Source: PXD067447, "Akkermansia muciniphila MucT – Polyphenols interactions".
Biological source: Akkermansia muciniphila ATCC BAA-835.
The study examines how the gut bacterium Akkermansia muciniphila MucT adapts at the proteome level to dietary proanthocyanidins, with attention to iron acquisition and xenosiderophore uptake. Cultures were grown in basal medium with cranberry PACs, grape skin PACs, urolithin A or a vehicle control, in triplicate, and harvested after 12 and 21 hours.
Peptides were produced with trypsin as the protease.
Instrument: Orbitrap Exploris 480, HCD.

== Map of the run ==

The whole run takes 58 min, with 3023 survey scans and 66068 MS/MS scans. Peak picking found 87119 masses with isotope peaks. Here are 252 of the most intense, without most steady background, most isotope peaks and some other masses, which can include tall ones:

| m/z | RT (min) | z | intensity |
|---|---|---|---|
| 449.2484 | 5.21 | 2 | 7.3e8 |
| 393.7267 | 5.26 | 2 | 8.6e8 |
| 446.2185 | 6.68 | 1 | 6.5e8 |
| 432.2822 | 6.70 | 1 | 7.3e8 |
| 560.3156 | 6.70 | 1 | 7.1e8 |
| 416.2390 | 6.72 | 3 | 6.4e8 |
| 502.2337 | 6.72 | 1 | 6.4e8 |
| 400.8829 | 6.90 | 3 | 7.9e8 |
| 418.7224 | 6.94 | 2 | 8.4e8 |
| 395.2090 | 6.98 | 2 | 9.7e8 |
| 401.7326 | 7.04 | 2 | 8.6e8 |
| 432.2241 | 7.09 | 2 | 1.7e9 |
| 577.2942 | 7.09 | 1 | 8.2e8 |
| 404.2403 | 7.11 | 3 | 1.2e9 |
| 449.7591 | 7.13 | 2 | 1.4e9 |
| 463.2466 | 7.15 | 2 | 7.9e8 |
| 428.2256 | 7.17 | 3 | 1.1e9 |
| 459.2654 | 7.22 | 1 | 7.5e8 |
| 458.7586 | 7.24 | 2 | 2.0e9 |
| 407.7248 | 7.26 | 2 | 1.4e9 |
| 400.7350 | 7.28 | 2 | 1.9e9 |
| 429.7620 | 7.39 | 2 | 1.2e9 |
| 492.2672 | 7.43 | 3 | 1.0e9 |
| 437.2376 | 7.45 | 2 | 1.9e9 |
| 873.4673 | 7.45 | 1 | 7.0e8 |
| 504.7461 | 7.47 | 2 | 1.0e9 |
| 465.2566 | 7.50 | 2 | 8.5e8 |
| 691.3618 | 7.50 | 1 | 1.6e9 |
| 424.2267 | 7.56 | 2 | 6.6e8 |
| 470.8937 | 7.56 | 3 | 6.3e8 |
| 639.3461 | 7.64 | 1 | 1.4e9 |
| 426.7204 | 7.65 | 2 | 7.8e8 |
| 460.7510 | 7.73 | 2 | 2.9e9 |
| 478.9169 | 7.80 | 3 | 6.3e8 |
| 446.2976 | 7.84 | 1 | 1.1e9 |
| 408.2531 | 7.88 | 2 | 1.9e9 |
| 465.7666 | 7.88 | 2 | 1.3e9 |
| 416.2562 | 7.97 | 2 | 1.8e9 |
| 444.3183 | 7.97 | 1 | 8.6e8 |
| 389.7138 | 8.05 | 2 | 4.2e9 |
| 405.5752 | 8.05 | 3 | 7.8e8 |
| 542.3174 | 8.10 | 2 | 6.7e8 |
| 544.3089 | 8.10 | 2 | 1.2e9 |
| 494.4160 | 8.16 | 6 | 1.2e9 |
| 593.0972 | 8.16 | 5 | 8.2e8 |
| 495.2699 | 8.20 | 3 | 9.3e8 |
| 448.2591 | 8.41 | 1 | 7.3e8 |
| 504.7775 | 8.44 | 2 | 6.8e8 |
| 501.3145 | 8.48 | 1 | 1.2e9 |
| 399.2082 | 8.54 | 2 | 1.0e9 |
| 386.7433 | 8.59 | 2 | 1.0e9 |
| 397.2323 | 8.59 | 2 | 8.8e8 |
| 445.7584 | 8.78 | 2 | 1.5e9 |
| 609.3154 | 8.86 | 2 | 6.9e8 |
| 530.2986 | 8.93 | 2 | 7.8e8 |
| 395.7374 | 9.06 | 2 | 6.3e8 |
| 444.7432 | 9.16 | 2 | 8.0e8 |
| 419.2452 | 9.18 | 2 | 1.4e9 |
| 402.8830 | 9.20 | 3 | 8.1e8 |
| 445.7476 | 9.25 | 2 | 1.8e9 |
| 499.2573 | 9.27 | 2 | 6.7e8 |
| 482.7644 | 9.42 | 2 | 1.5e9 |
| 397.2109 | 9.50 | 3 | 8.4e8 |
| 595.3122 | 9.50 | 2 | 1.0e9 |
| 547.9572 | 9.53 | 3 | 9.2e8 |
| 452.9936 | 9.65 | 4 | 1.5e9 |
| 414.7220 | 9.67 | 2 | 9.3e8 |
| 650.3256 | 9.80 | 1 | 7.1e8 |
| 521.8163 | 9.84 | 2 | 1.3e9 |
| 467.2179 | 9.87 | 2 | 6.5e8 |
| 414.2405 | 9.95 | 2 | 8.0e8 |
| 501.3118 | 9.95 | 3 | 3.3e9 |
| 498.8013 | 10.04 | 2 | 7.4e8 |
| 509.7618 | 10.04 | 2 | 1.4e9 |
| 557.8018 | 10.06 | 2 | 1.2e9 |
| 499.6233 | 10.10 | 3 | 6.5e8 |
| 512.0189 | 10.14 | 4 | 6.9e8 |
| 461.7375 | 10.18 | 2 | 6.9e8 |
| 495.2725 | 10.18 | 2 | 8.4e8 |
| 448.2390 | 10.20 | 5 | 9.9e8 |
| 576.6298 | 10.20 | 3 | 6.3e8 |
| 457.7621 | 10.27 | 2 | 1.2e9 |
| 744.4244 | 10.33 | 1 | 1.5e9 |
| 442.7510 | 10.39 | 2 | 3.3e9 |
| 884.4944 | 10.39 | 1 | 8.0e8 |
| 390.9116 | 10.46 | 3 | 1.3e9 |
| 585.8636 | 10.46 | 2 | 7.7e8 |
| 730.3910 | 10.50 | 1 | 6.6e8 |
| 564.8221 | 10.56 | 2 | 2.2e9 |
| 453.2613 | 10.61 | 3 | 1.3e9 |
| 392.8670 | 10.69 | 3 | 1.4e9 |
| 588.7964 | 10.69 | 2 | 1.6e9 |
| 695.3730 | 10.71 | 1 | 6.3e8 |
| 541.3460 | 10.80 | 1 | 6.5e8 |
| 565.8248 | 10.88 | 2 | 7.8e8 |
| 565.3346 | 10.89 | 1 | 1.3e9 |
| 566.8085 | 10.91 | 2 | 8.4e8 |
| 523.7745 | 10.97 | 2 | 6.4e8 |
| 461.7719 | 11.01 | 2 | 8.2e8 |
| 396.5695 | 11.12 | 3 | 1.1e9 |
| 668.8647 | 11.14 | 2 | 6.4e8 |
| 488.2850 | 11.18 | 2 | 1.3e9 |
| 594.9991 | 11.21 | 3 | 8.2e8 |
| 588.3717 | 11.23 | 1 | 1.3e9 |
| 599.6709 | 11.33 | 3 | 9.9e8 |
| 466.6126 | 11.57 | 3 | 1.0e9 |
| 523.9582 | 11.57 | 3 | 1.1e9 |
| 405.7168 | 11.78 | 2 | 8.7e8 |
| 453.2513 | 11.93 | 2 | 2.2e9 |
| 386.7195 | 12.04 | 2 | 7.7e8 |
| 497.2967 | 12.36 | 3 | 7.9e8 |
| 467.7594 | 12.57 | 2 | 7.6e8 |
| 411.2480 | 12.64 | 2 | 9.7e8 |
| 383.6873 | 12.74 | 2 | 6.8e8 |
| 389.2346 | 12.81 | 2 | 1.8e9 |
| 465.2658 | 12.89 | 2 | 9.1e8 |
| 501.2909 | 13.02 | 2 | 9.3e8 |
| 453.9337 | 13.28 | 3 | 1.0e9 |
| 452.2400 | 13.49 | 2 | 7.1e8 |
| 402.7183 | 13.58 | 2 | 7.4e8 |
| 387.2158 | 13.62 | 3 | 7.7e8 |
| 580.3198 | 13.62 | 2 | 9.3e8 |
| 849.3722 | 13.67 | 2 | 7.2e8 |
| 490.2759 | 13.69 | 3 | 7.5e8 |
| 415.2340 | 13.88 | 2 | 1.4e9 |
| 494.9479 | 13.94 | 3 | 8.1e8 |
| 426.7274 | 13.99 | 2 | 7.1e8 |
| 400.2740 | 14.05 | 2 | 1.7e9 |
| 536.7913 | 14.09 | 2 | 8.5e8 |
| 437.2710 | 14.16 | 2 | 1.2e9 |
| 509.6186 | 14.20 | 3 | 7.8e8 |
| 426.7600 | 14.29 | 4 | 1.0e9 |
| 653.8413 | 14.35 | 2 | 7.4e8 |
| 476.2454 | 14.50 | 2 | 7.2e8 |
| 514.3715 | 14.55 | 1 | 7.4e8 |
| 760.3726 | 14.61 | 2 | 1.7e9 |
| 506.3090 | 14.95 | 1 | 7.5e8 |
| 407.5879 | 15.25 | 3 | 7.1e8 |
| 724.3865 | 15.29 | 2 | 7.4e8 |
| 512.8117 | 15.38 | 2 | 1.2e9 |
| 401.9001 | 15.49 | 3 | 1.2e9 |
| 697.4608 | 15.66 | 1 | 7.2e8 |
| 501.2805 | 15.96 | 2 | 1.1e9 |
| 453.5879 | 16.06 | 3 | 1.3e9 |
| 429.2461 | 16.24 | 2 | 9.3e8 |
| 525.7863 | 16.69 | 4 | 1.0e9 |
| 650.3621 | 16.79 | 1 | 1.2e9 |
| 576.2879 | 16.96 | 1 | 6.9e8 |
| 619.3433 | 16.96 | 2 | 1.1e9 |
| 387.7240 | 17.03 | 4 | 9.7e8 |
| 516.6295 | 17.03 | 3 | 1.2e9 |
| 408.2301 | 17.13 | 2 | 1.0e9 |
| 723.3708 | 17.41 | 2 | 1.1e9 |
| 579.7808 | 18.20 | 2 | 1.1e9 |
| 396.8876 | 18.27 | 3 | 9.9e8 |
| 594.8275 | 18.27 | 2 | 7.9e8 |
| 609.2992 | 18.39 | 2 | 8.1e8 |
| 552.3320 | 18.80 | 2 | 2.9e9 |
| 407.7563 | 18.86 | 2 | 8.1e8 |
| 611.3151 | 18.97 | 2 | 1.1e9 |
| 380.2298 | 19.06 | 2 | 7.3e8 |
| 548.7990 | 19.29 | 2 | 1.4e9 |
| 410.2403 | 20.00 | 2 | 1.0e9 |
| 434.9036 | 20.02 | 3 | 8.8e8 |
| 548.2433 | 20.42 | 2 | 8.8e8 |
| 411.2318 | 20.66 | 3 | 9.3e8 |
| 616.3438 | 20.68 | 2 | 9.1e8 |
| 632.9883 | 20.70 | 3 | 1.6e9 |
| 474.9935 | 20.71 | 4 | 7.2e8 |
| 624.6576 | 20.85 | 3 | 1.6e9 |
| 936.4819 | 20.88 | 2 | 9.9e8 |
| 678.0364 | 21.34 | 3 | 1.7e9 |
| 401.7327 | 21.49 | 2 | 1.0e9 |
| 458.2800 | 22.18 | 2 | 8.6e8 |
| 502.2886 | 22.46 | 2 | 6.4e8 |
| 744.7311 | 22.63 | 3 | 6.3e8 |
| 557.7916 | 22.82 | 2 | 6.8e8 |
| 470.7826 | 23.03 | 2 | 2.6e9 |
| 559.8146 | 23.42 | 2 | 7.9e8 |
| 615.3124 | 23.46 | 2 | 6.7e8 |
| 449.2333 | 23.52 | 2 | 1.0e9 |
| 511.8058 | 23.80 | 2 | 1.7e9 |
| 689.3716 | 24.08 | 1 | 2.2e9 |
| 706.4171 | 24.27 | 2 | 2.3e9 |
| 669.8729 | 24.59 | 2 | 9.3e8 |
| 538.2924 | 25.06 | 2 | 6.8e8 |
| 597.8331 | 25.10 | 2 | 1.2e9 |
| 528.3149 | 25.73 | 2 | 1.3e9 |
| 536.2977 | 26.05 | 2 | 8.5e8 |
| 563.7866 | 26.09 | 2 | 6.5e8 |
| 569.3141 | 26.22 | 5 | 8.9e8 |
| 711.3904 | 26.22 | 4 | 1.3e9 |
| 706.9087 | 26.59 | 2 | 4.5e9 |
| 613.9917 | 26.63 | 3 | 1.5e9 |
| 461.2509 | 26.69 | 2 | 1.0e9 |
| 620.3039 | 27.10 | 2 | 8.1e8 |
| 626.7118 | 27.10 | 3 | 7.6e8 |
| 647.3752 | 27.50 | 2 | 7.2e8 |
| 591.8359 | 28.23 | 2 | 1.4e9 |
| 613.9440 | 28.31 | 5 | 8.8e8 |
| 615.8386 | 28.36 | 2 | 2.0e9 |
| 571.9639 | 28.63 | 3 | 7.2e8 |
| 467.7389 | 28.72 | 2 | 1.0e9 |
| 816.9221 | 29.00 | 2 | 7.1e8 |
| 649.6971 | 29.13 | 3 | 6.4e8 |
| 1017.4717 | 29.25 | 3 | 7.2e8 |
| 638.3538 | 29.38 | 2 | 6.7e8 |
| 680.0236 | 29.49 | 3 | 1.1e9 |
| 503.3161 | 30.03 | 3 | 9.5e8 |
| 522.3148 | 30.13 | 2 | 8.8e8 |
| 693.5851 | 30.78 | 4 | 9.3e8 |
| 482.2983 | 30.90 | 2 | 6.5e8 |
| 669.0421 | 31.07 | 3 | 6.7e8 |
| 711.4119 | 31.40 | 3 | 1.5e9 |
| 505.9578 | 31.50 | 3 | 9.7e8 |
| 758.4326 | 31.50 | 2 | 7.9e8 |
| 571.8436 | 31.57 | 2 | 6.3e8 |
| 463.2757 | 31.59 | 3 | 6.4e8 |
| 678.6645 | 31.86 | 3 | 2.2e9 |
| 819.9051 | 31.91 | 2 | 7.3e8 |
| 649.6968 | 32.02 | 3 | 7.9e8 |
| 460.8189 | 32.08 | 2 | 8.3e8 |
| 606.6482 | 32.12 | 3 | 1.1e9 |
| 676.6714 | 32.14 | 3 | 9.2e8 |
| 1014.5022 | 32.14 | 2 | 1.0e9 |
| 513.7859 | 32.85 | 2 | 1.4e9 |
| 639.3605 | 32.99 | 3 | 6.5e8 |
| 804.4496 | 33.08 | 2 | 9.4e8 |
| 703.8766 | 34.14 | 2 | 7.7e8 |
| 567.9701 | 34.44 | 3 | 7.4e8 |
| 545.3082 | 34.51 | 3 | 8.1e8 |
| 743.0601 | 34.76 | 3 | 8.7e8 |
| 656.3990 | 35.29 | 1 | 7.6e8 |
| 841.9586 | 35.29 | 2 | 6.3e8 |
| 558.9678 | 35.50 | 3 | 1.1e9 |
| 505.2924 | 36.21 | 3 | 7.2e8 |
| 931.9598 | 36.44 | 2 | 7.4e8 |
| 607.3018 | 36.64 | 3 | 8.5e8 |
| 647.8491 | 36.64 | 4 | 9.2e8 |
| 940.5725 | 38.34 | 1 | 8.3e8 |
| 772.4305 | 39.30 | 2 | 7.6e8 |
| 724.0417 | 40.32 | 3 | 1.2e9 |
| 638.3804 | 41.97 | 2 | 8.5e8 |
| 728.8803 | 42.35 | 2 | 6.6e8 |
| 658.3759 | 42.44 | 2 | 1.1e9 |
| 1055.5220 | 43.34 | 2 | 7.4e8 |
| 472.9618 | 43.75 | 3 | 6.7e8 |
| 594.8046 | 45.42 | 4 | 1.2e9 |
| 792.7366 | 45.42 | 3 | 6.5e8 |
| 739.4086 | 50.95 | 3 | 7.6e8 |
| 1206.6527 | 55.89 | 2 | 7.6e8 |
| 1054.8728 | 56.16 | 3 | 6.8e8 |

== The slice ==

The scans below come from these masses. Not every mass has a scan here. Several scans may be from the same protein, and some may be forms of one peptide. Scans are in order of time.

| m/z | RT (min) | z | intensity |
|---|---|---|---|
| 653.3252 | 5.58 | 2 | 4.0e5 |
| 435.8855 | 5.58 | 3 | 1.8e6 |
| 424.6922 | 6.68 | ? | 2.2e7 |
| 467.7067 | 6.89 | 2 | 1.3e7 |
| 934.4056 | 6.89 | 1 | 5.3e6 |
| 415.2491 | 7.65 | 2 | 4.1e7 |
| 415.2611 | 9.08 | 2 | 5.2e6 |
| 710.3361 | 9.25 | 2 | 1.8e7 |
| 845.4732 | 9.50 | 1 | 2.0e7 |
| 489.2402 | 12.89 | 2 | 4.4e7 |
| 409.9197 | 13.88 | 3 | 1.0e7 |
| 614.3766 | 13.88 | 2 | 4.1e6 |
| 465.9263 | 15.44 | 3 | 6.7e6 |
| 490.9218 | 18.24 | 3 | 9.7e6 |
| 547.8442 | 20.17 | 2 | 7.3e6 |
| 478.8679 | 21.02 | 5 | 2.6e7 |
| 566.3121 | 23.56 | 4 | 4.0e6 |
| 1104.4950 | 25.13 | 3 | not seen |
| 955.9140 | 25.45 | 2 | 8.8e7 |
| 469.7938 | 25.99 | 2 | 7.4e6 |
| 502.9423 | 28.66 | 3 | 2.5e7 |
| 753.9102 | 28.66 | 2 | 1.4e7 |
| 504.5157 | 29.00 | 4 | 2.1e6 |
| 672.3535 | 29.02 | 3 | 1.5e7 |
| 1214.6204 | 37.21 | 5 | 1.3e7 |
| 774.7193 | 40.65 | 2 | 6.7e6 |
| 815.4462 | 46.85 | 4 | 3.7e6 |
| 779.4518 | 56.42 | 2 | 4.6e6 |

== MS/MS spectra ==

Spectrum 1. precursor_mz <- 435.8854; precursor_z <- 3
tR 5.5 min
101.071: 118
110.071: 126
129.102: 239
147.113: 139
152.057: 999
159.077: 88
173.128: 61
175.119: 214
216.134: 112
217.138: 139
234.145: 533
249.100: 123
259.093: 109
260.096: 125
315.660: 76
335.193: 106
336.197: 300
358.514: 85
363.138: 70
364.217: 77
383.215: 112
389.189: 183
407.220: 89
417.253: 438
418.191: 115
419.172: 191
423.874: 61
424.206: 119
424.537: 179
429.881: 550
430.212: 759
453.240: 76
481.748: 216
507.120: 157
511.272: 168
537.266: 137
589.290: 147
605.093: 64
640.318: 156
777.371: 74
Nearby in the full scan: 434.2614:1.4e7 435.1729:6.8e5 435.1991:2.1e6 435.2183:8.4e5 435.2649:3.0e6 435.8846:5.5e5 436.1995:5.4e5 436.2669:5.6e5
Rank 1: QSQGKHEQAHR
Conf.: 0.99
Protein: Uncharacterized phage-associated protein-like protein (Amuc_2017, B2UP56)
Matched peaks:
a(1): 101.071
immonium H: 110.071
y(1): 175.119
y(3): 383.215
y(6)^2: 389.189
parent-H2O^3: 429.881
parent-NH3^3: 430.212
y(7)^2: 453.240
y(8)^2: 481.748
y(4): 511.272
y(9)-NH3^2: 537.266
y(10)^2: 589.290
y(5): 640.318
y(6): 777.371

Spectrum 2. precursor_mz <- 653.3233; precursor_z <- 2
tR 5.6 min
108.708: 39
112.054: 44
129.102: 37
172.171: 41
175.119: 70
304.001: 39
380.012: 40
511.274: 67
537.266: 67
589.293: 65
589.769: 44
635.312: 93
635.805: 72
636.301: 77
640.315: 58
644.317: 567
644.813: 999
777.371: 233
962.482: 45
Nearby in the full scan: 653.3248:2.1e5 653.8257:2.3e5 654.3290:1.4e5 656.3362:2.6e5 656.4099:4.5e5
The same neutral mass as scan 1, in a different charge state and at about the same time. Recurring here: scan 1's y(1), y(4), y(5), y(6) and y(10)^2.
Rank 1: QSQGKHEQAHR
Conf.: 0.99
Protein: Uncharacterized phage-associated protein-like protein (Amuc_2017, B2UP56)
Matched peaks:
y(1): 175.119
y(4): 511.274
y(9)-NH3^2: 537.266
y(10)^2: 589.293
y(5): 640.315
parent-H2O^2: 644.317
parent-NH3^2: 644.813
y(6): 777.371
y(8): 962.482

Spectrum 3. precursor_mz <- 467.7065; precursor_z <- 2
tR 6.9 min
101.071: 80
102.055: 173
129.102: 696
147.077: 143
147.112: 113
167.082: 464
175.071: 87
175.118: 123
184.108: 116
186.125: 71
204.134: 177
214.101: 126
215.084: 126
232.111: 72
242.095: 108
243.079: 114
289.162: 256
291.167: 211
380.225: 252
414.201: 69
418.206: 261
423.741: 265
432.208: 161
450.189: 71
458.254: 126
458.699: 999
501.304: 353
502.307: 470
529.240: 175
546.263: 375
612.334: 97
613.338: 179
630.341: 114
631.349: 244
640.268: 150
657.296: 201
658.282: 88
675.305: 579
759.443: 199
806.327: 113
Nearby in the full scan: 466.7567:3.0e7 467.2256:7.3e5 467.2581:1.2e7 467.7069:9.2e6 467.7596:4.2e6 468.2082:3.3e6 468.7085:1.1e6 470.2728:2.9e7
Rank 1: QMEQENR
Conf.: 0.99
Protein: Uncharacterized protein (Amuc_1394, B2UKU5)
Matched peaks:
a(1): 101.071
immonium E: 102.055
y(1): 175.118
a(2): 232.111
b(2)-H2O: 242.095
b(2)-NH3: 243.079
y(2): 289.162
y(3): 418.206
parent-H2O^2: 458.699
y(4)-NH3: 529.240
y(4): 546.263
y(5)-H2O: 657.296
y(5)-NH3: 658.282
y(5): 675.305

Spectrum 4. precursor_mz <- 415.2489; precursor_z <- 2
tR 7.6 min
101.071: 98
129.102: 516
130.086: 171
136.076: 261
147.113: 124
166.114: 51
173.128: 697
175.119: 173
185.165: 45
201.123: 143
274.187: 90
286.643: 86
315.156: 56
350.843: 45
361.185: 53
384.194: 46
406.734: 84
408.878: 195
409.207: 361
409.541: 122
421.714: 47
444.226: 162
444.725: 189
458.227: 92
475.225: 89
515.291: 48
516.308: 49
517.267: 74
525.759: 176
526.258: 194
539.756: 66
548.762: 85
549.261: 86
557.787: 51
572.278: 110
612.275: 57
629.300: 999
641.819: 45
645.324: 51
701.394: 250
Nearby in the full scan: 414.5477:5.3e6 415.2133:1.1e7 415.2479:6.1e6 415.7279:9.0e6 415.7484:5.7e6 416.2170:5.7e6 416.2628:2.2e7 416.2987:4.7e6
Rank 1: KGQEIVR
Conf.: 0.90
Protein: tRNA pseudouridine synthase B (truB, B2UQ50)
Matched peaks:
immonium Q: 101.071
y(1): 175.119
y(2): 274.187
parent-NH3^2: 406.734
y(4): 516.308
y(6): 701.394

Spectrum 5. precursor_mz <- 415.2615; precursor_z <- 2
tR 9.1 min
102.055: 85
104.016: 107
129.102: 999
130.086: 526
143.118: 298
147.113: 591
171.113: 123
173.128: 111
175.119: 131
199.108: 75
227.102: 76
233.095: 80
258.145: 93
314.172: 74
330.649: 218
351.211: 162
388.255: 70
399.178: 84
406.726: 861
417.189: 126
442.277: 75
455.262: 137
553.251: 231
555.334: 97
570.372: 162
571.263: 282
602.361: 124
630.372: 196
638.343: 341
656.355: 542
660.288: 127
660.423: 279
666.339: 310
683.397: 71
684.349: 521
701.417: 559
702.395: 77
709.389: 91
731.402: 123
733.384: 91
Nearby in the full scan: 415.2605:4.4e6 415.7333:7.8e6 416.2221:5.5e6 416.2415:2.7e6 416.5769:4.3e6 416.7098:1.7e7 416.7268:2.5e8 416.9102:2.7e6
Rank 1: KALEIQK
Conf.: 0.98
Protein: Uncharacterized protein (Amuc_1394, B2UKU5)
Matched peaks:
immonium E: 102.055
y(1)-H2O: 129.102
y(1)-NH3: 130.086
y(1): 147.113
y(2)-NH3: 258.145
int ALE: 314.172
y(6)^2: 351.211
y(3): 388.255
y(5): 630.372
b(6): 683.397
y(6): 701.417

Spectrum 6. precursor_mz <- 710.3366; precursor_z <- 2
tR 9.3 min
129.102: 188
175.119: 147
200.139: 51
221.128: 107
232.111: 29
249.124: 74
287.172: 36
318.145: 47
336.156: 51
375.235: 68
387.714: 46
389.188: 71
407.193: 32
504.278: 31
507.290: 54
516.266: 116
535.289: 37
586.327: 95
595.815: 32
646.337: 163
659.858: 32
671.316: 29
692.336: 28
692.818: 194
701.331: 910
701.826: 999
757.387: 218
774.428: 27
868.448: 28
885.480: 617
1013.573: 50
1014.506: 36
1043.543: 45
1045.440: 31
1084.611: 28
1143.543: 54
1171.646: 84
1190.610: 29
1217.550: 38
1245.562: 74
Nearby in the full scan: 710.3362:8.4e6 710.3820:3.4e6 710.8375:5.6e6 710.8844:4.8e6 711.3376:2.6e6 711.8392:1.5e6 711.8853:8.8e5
Rank 1: QMEQENRESLR
Conf.: 0.99
Protein: Uncharacterized protein (Amuc_1394, B2UKU5)
Matched peaks:
y(1): 175.119
a(2): 232.111
y(3): 375.235
y(6)^2: 387.714
y(4): 504.278
y(8)^2: 516.266
parent-H2O^2: 701.331
parent-NH3^2: 701.826
y(6): 774.428
y(8)-NH3: 1014.506
b(8): 1045.440
y(9)-NH3: 1143.543
b(10): 1245.562
Likely interfering peptide: TFSAKPQEVERK (2+), giving b(2) 249.124, b(3) 336.156, b(4) 407.193, b(5) 535.289, y(7) 885.480, y(8) 1013.573, y(9) 1084.611, y(10) 1171.646

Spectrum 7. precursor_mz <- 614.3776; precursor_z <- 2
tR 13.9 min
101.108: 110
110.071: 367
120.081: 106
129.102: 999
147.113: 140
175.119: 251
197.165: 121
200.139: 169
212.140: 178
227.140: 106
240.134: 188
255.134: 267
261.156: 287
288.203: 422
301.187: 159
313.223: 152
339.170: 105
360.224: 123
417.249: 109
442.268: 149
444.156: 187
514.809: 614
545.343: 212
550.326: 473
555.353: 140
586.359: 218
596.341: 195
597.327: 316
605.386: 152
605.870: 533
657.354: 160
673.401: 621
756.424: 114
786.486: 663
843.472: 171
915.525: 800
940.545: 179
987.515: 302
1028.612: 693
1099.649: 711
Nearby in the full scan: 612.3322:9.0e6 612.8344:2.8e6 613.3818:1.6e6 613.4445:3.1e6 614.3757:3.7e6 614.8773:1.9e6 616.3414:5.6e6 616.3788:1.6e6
Compared with scan 5, this peptide measures about 398.23 Da heavier. Shifted by that mass, divided by the ion's charge: scan 5's y(1) to 545.343 (y(4) here), y(3) to 786.486 (y(6) here), y(5) to 1028.612 (y(8) here), y(6) to 1099.649 (y(9) here), y(6)^2 to 550.326 (y(9)^2 here).
Rank 1: KALEIQKELR
Conf.: 0.99
Protein: Uncharacterized protein (Amuc_1394, B2UKU5)
Matched peaks:
a(1): 101.108
y(1): 175.119
b(2): 200.139
y(2): 288.203
b(3): 313.223
y(3): 417.249
b(4): 442.268
y(8)^2: 514.809
y(4): 545.343
y(9)^2: 550.326
b(5): 555.353
parent-NH3^2: 605.870
y(5): 673.401
y(6): 786.486
y(7): 915.525
b(8): 940.545
y(8): 1028.612
y(9): 1099.649

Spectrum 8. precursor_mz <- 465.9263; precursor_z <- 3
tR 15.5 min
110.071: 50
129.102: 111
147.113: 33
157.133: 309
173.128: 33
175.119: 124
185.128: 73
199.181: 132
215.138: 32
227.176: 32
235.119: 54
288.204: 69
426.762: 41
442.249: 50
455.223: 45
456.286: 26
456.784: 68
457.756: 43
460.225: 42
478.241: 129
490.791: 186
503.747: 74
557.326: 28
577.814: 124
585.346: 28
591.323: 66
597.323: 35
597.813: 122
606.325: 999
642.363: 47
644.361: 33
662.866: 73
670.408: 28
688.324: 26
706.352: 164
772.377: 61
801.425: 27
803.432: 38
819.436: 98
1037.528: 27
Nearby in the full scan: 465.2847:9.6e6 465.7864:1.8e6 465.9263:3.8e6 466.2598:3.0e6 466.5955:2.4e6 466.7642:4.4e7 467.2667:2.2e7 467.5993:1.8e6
Rank 1: ALGC[Propionamide]GAHLSALRR
Conf.: 0.90
Protein: tRNA pseudouridine synthase B (truB, B2UQ50)
Matched peaks:
immonium H: 110.071
a(2): 157.133
y(1): 175.119
b(2): 185.128
y(7)^2: 426.762
y(12)^3: 442.249
y(9)^2: 490.791
y(10)^2: 577.814
y(5)-NH3: 585.346
y(11)-H2O^2: 597.323
y(11)-NH3^2: 597.813
y(11)^2: 606.325
y(12)^2: 662.866

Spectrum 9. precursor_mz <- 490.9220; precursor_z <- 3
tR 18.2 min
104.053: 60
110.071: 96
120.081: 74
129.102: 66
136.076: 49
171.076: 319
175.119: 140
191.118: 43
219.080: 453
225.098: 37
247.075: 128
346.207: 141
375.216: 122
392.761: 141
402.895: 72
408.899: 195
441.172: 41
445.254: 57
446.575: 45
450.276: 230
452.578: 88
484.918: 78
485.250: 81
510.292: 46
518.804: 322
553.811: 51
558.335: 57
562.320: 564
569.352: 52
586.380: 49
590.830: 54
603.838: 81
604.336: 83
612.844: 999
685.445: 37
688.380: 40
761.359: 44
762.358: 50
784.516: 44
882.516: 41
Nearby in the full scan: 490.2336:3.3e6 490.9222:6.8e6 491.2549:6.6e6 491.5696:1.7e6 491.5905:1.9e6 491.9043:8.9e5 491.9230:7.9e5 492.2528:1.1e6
Rank 1: DMTSHDVVAIARR
Conf.: 0.99
Protein: tRNA pseudouridine synthase B (truB, B2UQ50)
Matched peaks:
immonium M: 104.053
immonium H: 110.071
y(1): 175.119
a(2): 219.080
int SH: 225.098
b(2): 247.075
y(10)^3: 375.216
y(7)^2: 392.761
y(11)^3: 408.899
int TSHD: 441.172
y(8)^2: 450.276
y(12)^3: 452.578
parent-H2O^3: 484.918
parent-NH3^3: 485.250
y(9)-NH3^2: 510.292
y(9)^2: 518.804
y(10)-NH3^2: 553.811
y(10)^2: 562.320
y(5)-NH3: 569.352
y(5): 586.380
y(11)-H2O^2: 603.838
y(11)-NH3^2: 604.336
y(11)^2: 612.844
y(6): 685.445
y(7): 784.516
y(8)-NH3: 882.516

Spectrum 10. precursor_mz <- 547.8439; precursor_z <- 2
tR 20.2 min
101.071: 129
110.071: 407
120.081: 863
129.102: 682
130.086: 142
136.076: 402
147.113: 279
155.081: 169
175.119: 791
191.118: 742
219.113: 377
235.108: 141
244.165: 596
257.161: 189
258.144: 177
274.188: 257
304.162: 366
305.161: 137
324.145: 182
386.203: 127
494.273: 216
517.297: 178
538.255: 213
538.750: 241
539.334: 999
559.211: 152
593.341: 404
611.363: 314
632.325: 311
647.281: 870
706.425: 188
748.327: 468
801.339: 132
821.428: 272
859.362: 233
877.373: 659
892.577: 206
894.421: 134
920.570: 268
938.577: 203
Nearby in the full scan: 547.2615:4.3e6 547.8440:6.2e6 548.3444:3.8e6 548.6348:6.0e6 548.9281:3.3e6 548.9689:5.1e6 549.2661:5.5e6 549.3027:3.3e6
Rank 1: RQNLVPLVR
Conf.: 0.99
Protein: Imidazole glycerol phosphate synthase subunit HisH (hisH, B2UL24)
Matched peaks:
immonium Q: 101.071
y(1): 175.119
y(2)-NH3: 257.161
y(2): 274.188
parent-NH3^2: 539.334
b(5): 611.363
a(8): 892.577
b(8): 920.570
y(8): 938.577

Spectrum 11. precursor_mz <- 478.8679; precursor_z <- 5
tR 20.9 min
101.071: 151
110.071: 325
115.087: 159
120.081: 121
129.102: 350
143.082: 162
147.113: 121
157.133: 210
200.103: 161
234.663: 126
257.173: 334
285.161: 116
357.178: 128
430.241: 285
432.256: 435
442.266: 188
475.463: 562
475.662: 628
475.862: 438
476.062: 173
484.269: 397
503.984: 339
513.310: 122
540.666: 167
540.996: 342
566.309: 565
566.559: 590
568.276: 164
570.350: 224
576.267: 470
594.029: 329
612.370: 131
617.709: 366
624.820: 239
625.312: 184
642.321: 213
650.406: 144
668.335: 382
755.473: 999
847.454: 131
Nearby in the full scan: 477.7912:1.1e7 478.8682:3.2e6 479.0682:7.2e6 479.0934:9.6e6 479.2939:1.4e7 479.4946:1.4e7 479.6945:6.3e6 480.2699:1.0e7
Rank 1: KGQEIVREPRPVEVFGHGISR
Conf.: 0.60
Protein: tRNA pseudouridine synthase B (truB, B2UQ50), if the peptide is right
Matched peaks:
immonium Q: 101.071
immonium H: 110.071
immonium F: 120.081
y(5)^2: 285.161
y(4): 432.256
parent-NH3^5: 475.463
parent-NH3^5+i: 475.662
parent-NH3^5+2i: 475.862
parent-NH3^5+3i: 476.062
y(13)^3: 484.269

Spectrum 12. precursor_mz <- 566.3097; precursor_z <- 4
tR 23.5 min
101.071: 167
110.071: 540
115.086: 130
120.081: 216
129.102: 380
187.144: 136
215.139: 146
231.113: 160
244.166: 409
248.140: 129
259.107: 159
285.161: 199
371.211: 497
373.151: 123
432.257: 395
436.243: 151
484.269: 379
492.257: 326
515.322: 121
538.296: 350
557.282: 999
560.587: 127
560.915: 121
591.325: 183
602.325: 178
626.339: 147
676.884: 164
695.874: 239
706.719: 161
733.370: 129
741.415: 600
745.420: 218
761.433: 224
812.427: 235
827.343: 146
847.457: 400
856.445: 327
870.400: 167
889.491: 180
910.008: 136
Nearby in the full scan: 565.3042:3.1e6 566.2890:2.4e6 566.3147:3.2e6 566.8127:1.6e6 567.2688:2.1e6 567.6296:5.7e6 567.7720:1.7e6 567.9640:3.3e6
Rank 1: GQEIVREPRPVEVFGHGISR
Conf.: 0.90
Protein: tRNA pseudouridine synthase B (truB, B2UQ50)
Matched peaks:
immonium Q: 101.071
immonium H: 110.071
immonium F: 120.081
y(5)^2: 285.161
y(4): 432.257
y(13)^3: 484.269
y(9)-H2O^2: 492.257
y(6): 626.339
b(12)^2: 695.874
b(7): 812.427
b(15)^2: 847.457

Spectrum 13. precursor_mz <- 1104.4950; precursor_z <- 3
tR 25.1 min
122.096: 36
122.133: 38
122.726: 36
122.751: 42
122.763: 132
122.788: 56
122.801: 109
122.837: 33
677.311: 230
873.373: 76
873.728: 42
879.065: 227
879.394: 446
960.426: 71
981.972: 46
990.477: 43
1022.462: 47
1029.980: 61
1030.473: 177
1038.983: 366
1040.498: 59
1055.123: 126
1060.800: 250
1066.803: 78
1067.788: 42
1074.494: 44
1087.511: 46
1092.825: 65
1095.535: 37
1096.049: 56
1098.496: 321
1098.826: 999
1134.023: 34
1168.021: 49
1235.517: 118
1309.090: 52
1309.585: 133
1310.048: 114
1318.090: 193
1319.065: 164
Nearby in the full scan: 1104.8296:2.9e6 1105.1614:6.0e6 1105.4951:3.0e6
Rank 1: QMEQENRESLRRFGEADGMSPADGTGSQDL
Conf.: 0.60
Protein: Uncharacterized protein (Amuc_1394, B2UKU5), if the peptide is right
Matched peaks:
y(7): 677.311
y(10): 960.426
b(17)-H2O^2: 1029.980
b(17)-NH3^2: 1030.473
b(17)^2: 1038.983
parent-H2O^3: 1098.496
parent-NH3^3: 1098.826
y(22)^2: 1134.023
b(20)-NH3^2: 1168.021
y(13): 1235.517
b(23)-H2O^2: 1309.090
b(23)-NH3^2: 1309.585
b(23)^2: 1318.090

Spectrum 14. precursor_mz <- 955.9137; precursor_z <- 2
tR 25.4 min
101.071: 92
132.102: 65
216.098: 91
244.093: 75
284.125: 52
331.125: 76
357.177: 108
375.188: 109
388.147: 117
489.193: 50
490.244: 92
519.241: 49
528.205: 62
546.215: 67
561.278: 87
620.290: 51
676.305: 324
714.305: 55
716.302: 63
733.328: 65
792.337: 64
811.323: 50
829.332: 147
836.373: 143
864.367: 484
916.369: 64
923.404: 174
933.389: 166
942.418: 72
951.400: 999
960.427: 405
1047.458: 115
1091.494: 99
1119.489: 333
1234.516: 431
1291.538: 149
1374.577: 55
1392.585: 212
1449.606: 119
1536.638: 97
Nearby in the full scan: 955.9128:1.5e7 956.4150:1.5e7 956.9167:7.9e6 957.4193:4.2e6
Rank 1: RFGEADGMSPADGTGSQDL
Conf.: 0.99
Protein: Uncharacterized protein (Amuc_1394, B2UKU5)
Matched peaks:
immonium Q: 101.071
y(1): 132.102
int SQ: 216.098
int QD: 244.093
int PAD: 284.125
int SQD: 331.125
y(3)-H2O: 357.177
y(3): 375.188
int GSQD: 388.147
b(4): 490.244
y(5): 519.241
b(5): 561.278
y(6): 620.290
b(6): 676.305
b(7)-NH3: 716.302
b(7): 733.328
y(8): 792.337
a(8): 836.373
b(8): 864.367
a(9): 923.404
b(9)-H2O: 933.389
y(10)-H2O: 942.418
b(9): 951.400
y(10): 960.427
y(11): 1047.458
a(11): 1091.494
b(11): 1119.489
b(12): 1234.516
b(13): 1291.538
b(14)-H2O: 1374.577
b(14): 1392.585
b(15): 1449.606
b(16): 1536.638

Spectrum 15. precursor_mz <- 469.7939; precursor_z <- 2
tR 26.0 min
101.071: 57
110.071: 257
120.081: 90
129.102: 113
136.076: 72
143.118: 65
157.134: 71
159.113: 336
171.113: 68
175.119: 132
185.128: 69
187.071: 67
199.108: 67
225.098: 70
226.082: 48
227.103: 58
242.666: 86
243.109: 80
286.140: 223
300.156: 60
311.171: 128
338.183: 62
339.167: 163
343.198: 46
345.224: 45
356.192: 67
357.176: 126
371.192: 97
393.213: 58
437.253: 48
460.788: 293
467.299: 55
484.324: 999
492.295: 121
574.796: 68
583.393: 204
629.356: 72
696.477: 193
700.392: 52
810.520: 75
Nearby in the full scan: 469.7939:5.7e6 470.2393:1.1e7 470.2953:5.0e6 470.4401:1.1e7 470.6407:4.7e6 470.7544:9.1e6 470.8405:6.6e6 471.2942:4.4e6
Rank 1: QNLVPLVR
Conf.: 0.99
Protein: Imidazole glycerol phosphate synthase subunit HisH (hisH, B2UL24)
Matched peaks:
a(1): 101.071
y(1): 175.119
b(2)-H2O: 225.098
b(2)-NH3: 226.082
y(4)^2: 242.666
b(2): 243.109
b(3)-H2O: 338.183
b(3)-NH3: 339.167
b(3): 356.192
b(4)-H2O: 437.253
parent-H2O^2: 460.788
y(4)-NH3: 467.299
y(4): 484.324
y(5): 583.393
y(6): 696.477
y(7): 810.520
Likely interfering peptide: SVPEYKNPFHPSTYAHFVAR (5+), giving y(3) 345.224, y(4) 492.295, y(5) 629.356, y(6) 700.392

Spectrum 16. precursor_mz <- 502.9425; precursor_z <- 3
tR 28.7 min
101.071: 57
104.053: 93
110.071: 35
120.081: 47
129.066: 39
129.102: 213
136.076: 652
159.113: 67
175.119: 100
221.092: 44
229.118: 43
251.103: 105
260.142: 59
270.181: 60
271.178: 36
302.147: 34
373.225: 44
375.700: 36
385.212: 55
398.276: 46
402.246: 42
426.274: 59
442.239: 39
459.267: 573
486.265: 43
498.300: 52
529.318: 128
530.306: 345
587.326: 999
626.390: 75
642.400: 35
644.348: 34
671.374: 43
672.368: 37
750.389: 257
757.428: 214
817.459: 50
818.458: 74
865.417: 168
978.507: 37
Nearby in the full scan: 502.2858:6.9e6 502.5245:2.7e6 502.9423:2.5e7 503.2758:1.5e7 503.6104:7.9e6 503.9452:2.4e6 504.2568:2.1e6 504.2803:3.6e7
Rank 1: MKLGVIDYGAGNLR
Conf.: 0.99
Protein: Imidazole glycerol phosphate synthase subunit HisH (hisH, B2UL24)
Matched peaks:
int GA-CO: 101.071
immonium M: 104.053
int GA: 129.066
immonium Y: 136.076
y(1): 175.119
int YG: 221.092
int ID: 229.118
b(2): 260.142
int LGV: 270.181
y(2)-NH3: 271.178
b(3): 373.225
y(7)^2: 375.700
int KLGV: 398.276
y(3): 402.246
y(4)-NH3: 442.239
y(4): 459.267
b(5): 529.318
y(5): 530.306
y(6): 587.326
b(6): 642.400
y(7): 750.389
b(7): 757.428
y(8): 865.417
y(9): 978.507

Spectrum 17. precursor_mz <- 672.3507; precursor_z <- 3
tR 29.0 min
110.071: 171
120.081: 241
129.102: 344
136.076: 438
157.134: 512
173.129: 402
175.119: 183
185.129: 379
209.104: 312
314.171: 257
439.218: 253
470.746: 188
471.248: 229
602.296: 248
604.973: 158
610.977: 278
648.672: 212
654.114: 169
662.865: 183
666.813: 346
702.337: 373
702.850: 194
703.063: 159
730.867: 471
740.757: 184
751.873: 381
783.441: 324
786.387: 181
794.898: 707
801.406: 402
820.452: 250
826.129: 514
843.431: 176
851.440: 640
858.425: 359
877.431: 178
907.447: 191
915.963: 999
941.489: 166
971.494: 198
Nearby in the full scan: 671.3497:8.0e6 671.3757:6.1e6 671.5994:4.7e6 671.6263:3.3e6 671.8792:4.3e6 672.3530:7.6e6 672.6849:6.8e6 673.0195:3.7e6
Rank 1: ALEIQKELRQMEQENR
Conf.: 0.90
Protein: Uncharacterized protein (Amuc_1394, B2UKU5)
Matched peaks:
a(2): 157.134
y(1): 175.119
b(2): 185.129
b(3): 314.171
y(9)^2: 602.296
y(14)^3: 610.977
y(15)^3: 648.672
y(11)^2: 730.867
y(12)-NH3^2: 786.387
y(12)^2: 794.898
y(13)^2: 851.440
y(14)-NH3^2: 907.447
y(14)^2: 915.963

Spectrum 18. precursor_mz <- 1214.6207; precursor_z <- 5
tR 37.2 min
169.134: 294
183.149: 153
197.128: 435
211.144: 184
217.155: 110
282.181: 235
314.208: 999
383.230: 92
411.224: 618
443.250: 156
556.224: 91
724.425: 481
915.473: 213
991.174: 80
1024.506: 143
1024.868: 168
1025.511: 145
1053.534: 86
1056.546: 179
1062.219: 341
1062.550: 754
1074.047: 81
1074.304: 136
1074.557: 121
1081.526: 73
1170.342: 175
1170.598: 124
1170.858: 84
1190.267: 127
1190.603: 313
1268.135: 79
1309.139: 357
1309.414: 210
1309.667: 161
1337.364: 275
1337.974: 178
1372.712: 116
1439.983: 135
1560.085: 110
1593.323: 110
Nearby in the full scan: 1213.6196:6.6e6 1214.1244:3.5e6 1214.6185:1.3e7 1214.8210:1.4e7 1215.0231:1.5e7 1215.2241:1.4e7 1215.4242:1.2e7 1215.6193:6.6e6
Rank 1: not identified

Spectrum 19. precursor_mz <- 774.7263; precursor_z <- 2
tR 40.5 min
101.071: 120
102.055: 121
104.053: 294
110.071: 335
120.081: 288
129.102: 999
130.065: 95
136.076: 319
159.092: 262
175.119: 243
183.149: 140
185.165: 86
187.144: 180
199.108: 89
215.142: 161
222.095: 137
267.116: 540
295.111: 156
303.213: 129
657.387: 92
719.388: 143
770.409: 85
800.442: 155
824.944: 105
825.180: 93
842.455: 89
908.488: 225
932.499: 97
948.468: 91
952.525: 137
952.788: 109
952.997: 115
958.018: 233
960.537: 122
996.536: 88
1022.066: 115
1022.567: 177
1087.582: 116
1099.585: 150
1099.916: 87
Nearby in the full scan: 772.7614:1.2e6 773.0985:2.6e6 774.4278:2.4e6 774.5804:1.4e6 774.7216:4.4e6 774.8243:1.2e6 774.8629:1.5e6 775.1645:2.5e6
Rank 1: unknown

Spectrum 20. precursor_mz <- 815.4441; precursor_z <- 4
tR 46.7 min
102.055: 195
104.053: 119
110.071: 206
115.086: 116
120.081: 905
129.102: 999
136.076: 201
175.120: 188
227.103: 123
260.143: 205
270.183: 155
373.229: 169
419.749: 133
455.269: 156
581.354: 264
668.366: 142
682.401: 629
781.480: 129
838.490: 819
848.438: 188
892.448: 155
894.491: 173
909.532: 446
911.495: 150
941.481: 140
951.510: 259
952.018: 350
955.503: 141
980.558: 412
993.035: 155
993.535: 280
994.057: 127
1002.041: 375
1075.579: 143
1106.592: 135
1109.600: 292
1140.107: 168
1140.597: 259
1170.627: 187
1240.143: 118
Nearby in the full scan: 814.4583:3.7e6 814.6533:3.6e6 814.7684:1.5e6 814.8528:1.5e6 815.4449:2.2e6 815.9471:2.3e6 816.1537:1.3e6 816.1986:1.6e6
Relative to scan 16, this peptide measures about 1751.94 Da heavier. The peaks in common include that scan's b(2), b(3) and y(1).
Rank 1: MKLGVIDYGAGNLRSVLNTFEAAGVTGHLVR
Conf.: 0.90
Protein: Imidazole glycerol phosphate synthase subunit HisH (hisH, B2UL24)
Matched peaks:
immonium E: 102.055
immonium M: 104.053
immonium H: 110.071
immonium F: 120.081
immonium Y: 136.076
y(1): 175.120
b(2): 260.143
int LGV: 270.183
b(3): 373.229
y(8)^2: 419.749
y(9)^2: 455.269
y(5): 581.354
b(19)^3: 668.366
y(6): 682.401
y(7): 781.480
y(8): 838.490
b(17)^2: 894.491
y(9): 909.532
b(18)^2: 951.510
b(18)^2+i: 952.018
y(18)-NH3^2: 955.503
y(10): 980.558
b(19)-H2O^2: 993.035
b(19)-NH3^2: 993.535
b(19)^2: 1002.041
b(20)^2: 1075.579
y(11): 1109.600
b(21)^2: 1140.107

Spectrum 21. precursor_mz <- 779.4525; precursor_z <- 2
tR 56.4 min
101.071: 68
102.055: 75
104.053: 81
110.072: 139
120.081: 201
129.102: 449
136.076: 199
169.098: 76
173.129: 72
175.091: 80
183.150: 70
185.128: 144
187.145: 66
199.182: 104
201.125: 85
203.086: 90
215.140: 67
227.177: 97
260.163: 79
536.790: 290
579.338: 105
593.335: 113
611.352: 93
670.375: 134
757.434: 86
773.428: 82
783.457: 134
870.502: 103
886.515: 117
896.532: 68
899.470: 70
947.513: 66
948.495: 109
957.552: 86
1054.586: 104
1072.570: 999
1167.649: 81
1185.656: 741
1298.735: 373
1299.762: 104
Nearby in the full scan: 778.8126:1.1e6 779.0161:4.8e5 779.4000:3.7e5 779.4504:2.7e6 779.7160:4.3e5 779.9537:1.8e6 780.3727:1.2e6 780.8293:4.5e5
Rank 1: AMLSLKELADILIAG
Conf.: 0.99
Protein: tRNA pseudouridine synthase B (truB, B2UQ50)
Matched peaks:
immonium E: 102.055
immonium M: 104.053
int LS-CO: 173.129
a(2): 175.091
int LA: 185.128
int IL-CO: 199.182
int LS: 201.125
b(2): 203.086
int IL: 227.177
y(3): 260.163
b(10)^2: 536.790
b(11)^2: 593.335
b(7): 773.428
b(8): 886.515
b(9): 957.552
b(10)-H2O: 1054.586
b(10): 1072.570
b(11)-H2O: 1167.649
b(11): 1185.656
b(12): 1298.735

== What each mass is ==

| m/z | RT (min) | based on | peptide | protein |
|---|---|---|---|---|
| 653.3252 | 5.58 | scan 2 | QSQGKHEQAHR | Uncharacterized phage-associated protein-like protein (B2UP56) |
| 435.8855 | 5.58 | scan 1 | QSQGKHEQAHR | Uncharacterized phage-associated protein-like protein (B2UP56) |
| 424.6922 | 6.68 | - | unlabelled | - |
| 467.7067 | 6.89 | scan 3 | QMEQENR | Uncharacterized protein (B2UKU5) |
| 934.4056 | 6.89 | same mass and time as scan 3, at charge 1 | QMEQENR | Uncharacterized protein (B2UKU5) |
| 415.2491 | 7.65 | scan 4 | KGQEIVR | truB |
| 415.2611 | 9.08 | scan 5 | KALEIQK | Uncharacterized protein (B2UKU5) |
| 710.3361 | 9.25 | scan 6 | QMEQENRESLR | Uncharacterized protein (B2UKU5) |
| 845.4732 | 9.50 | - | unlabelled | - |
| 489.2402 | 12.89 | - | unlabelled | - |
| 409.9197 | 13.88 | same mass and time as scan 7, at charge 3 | KALEIQKELR | Uncharacterized protein (B2UKU5) |
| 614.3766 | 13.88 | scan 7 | KALEIQKELR | Uncharacterized protein (B2UKU5) |
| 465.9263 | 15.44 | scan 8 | ALGC[Propionamide]GAHLSALRR | truB |
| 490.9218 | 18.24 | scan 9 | DMTSHDVVAIARR | truB |
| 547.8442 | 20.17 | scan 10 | RQNLVPLVR | hisH |
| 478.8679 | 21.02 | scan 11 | KGQEIVREPRPVEVFGHGISR (uncertain) | truB, if the peptide is right |
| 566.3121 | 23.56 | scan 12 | GQEIVREPRPVEVFGHGISR | truB |
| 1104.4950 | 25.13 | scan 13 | QMEQENRESLRRFGEADGMSPADGTGSQDL (uncertain) | Uncharacterized protein (B2UKU5), if the peptide is right |
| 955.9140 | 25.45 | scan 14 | RFGEADGMSPADGTGSQDL | Uncharacterized protein (B2UKU5) |
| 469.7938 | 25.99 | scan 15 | QNLVPLVR | hisH |
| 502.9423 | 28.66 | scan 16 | MKLGVIDYGAGNLR | hisH |
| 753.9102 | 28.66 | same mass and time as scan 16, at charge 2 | MKLGVIDYGAGNLR | hisH |
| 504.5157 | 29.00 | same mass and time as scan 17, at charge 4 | ALEIQKELRQMEQENR | Uncharacterized protein (B2UKU5) |
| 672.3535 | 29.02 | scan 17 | ALEIQKELRQMEQENR | Uncharacterized protein (B2UKU5) |
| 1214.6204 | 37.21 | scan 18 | unlabelled | - |
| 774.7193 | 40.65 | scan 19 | unlabelled | - |
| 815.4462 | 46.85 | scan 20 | MKLGVIDYGAGNLRSVLNTFEAAGVTGHLVR | hisH |
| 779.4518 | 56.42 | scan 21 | AMLSLKELADILIAG | truB |

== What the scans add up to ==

- Scans 3, 5, 6, 7, 14 and 17: 6 peptides of Uncharacterized protein (Amuc_1394, B2UKU5). These scans cover residues 112-151 of its 151 residues. Scan 13 may belong here too.
- Scans 4, 8, 9, 12 and 21: 5 peptides of tRNA pseudouridine synthase B (truB, B2UQ50). These scans cover residues 21-33, 142-162, 190-202 and 230-244 of its 244 residues. Scan 11 may belong here too.
- Scans 10, 15, 16 and 20: 4 peptides of Imidazole glycerol phosphate synthase subunit HisH (hisH, B2UL24). These scans cover residues 1-31 and 59-67 of its 202 residues.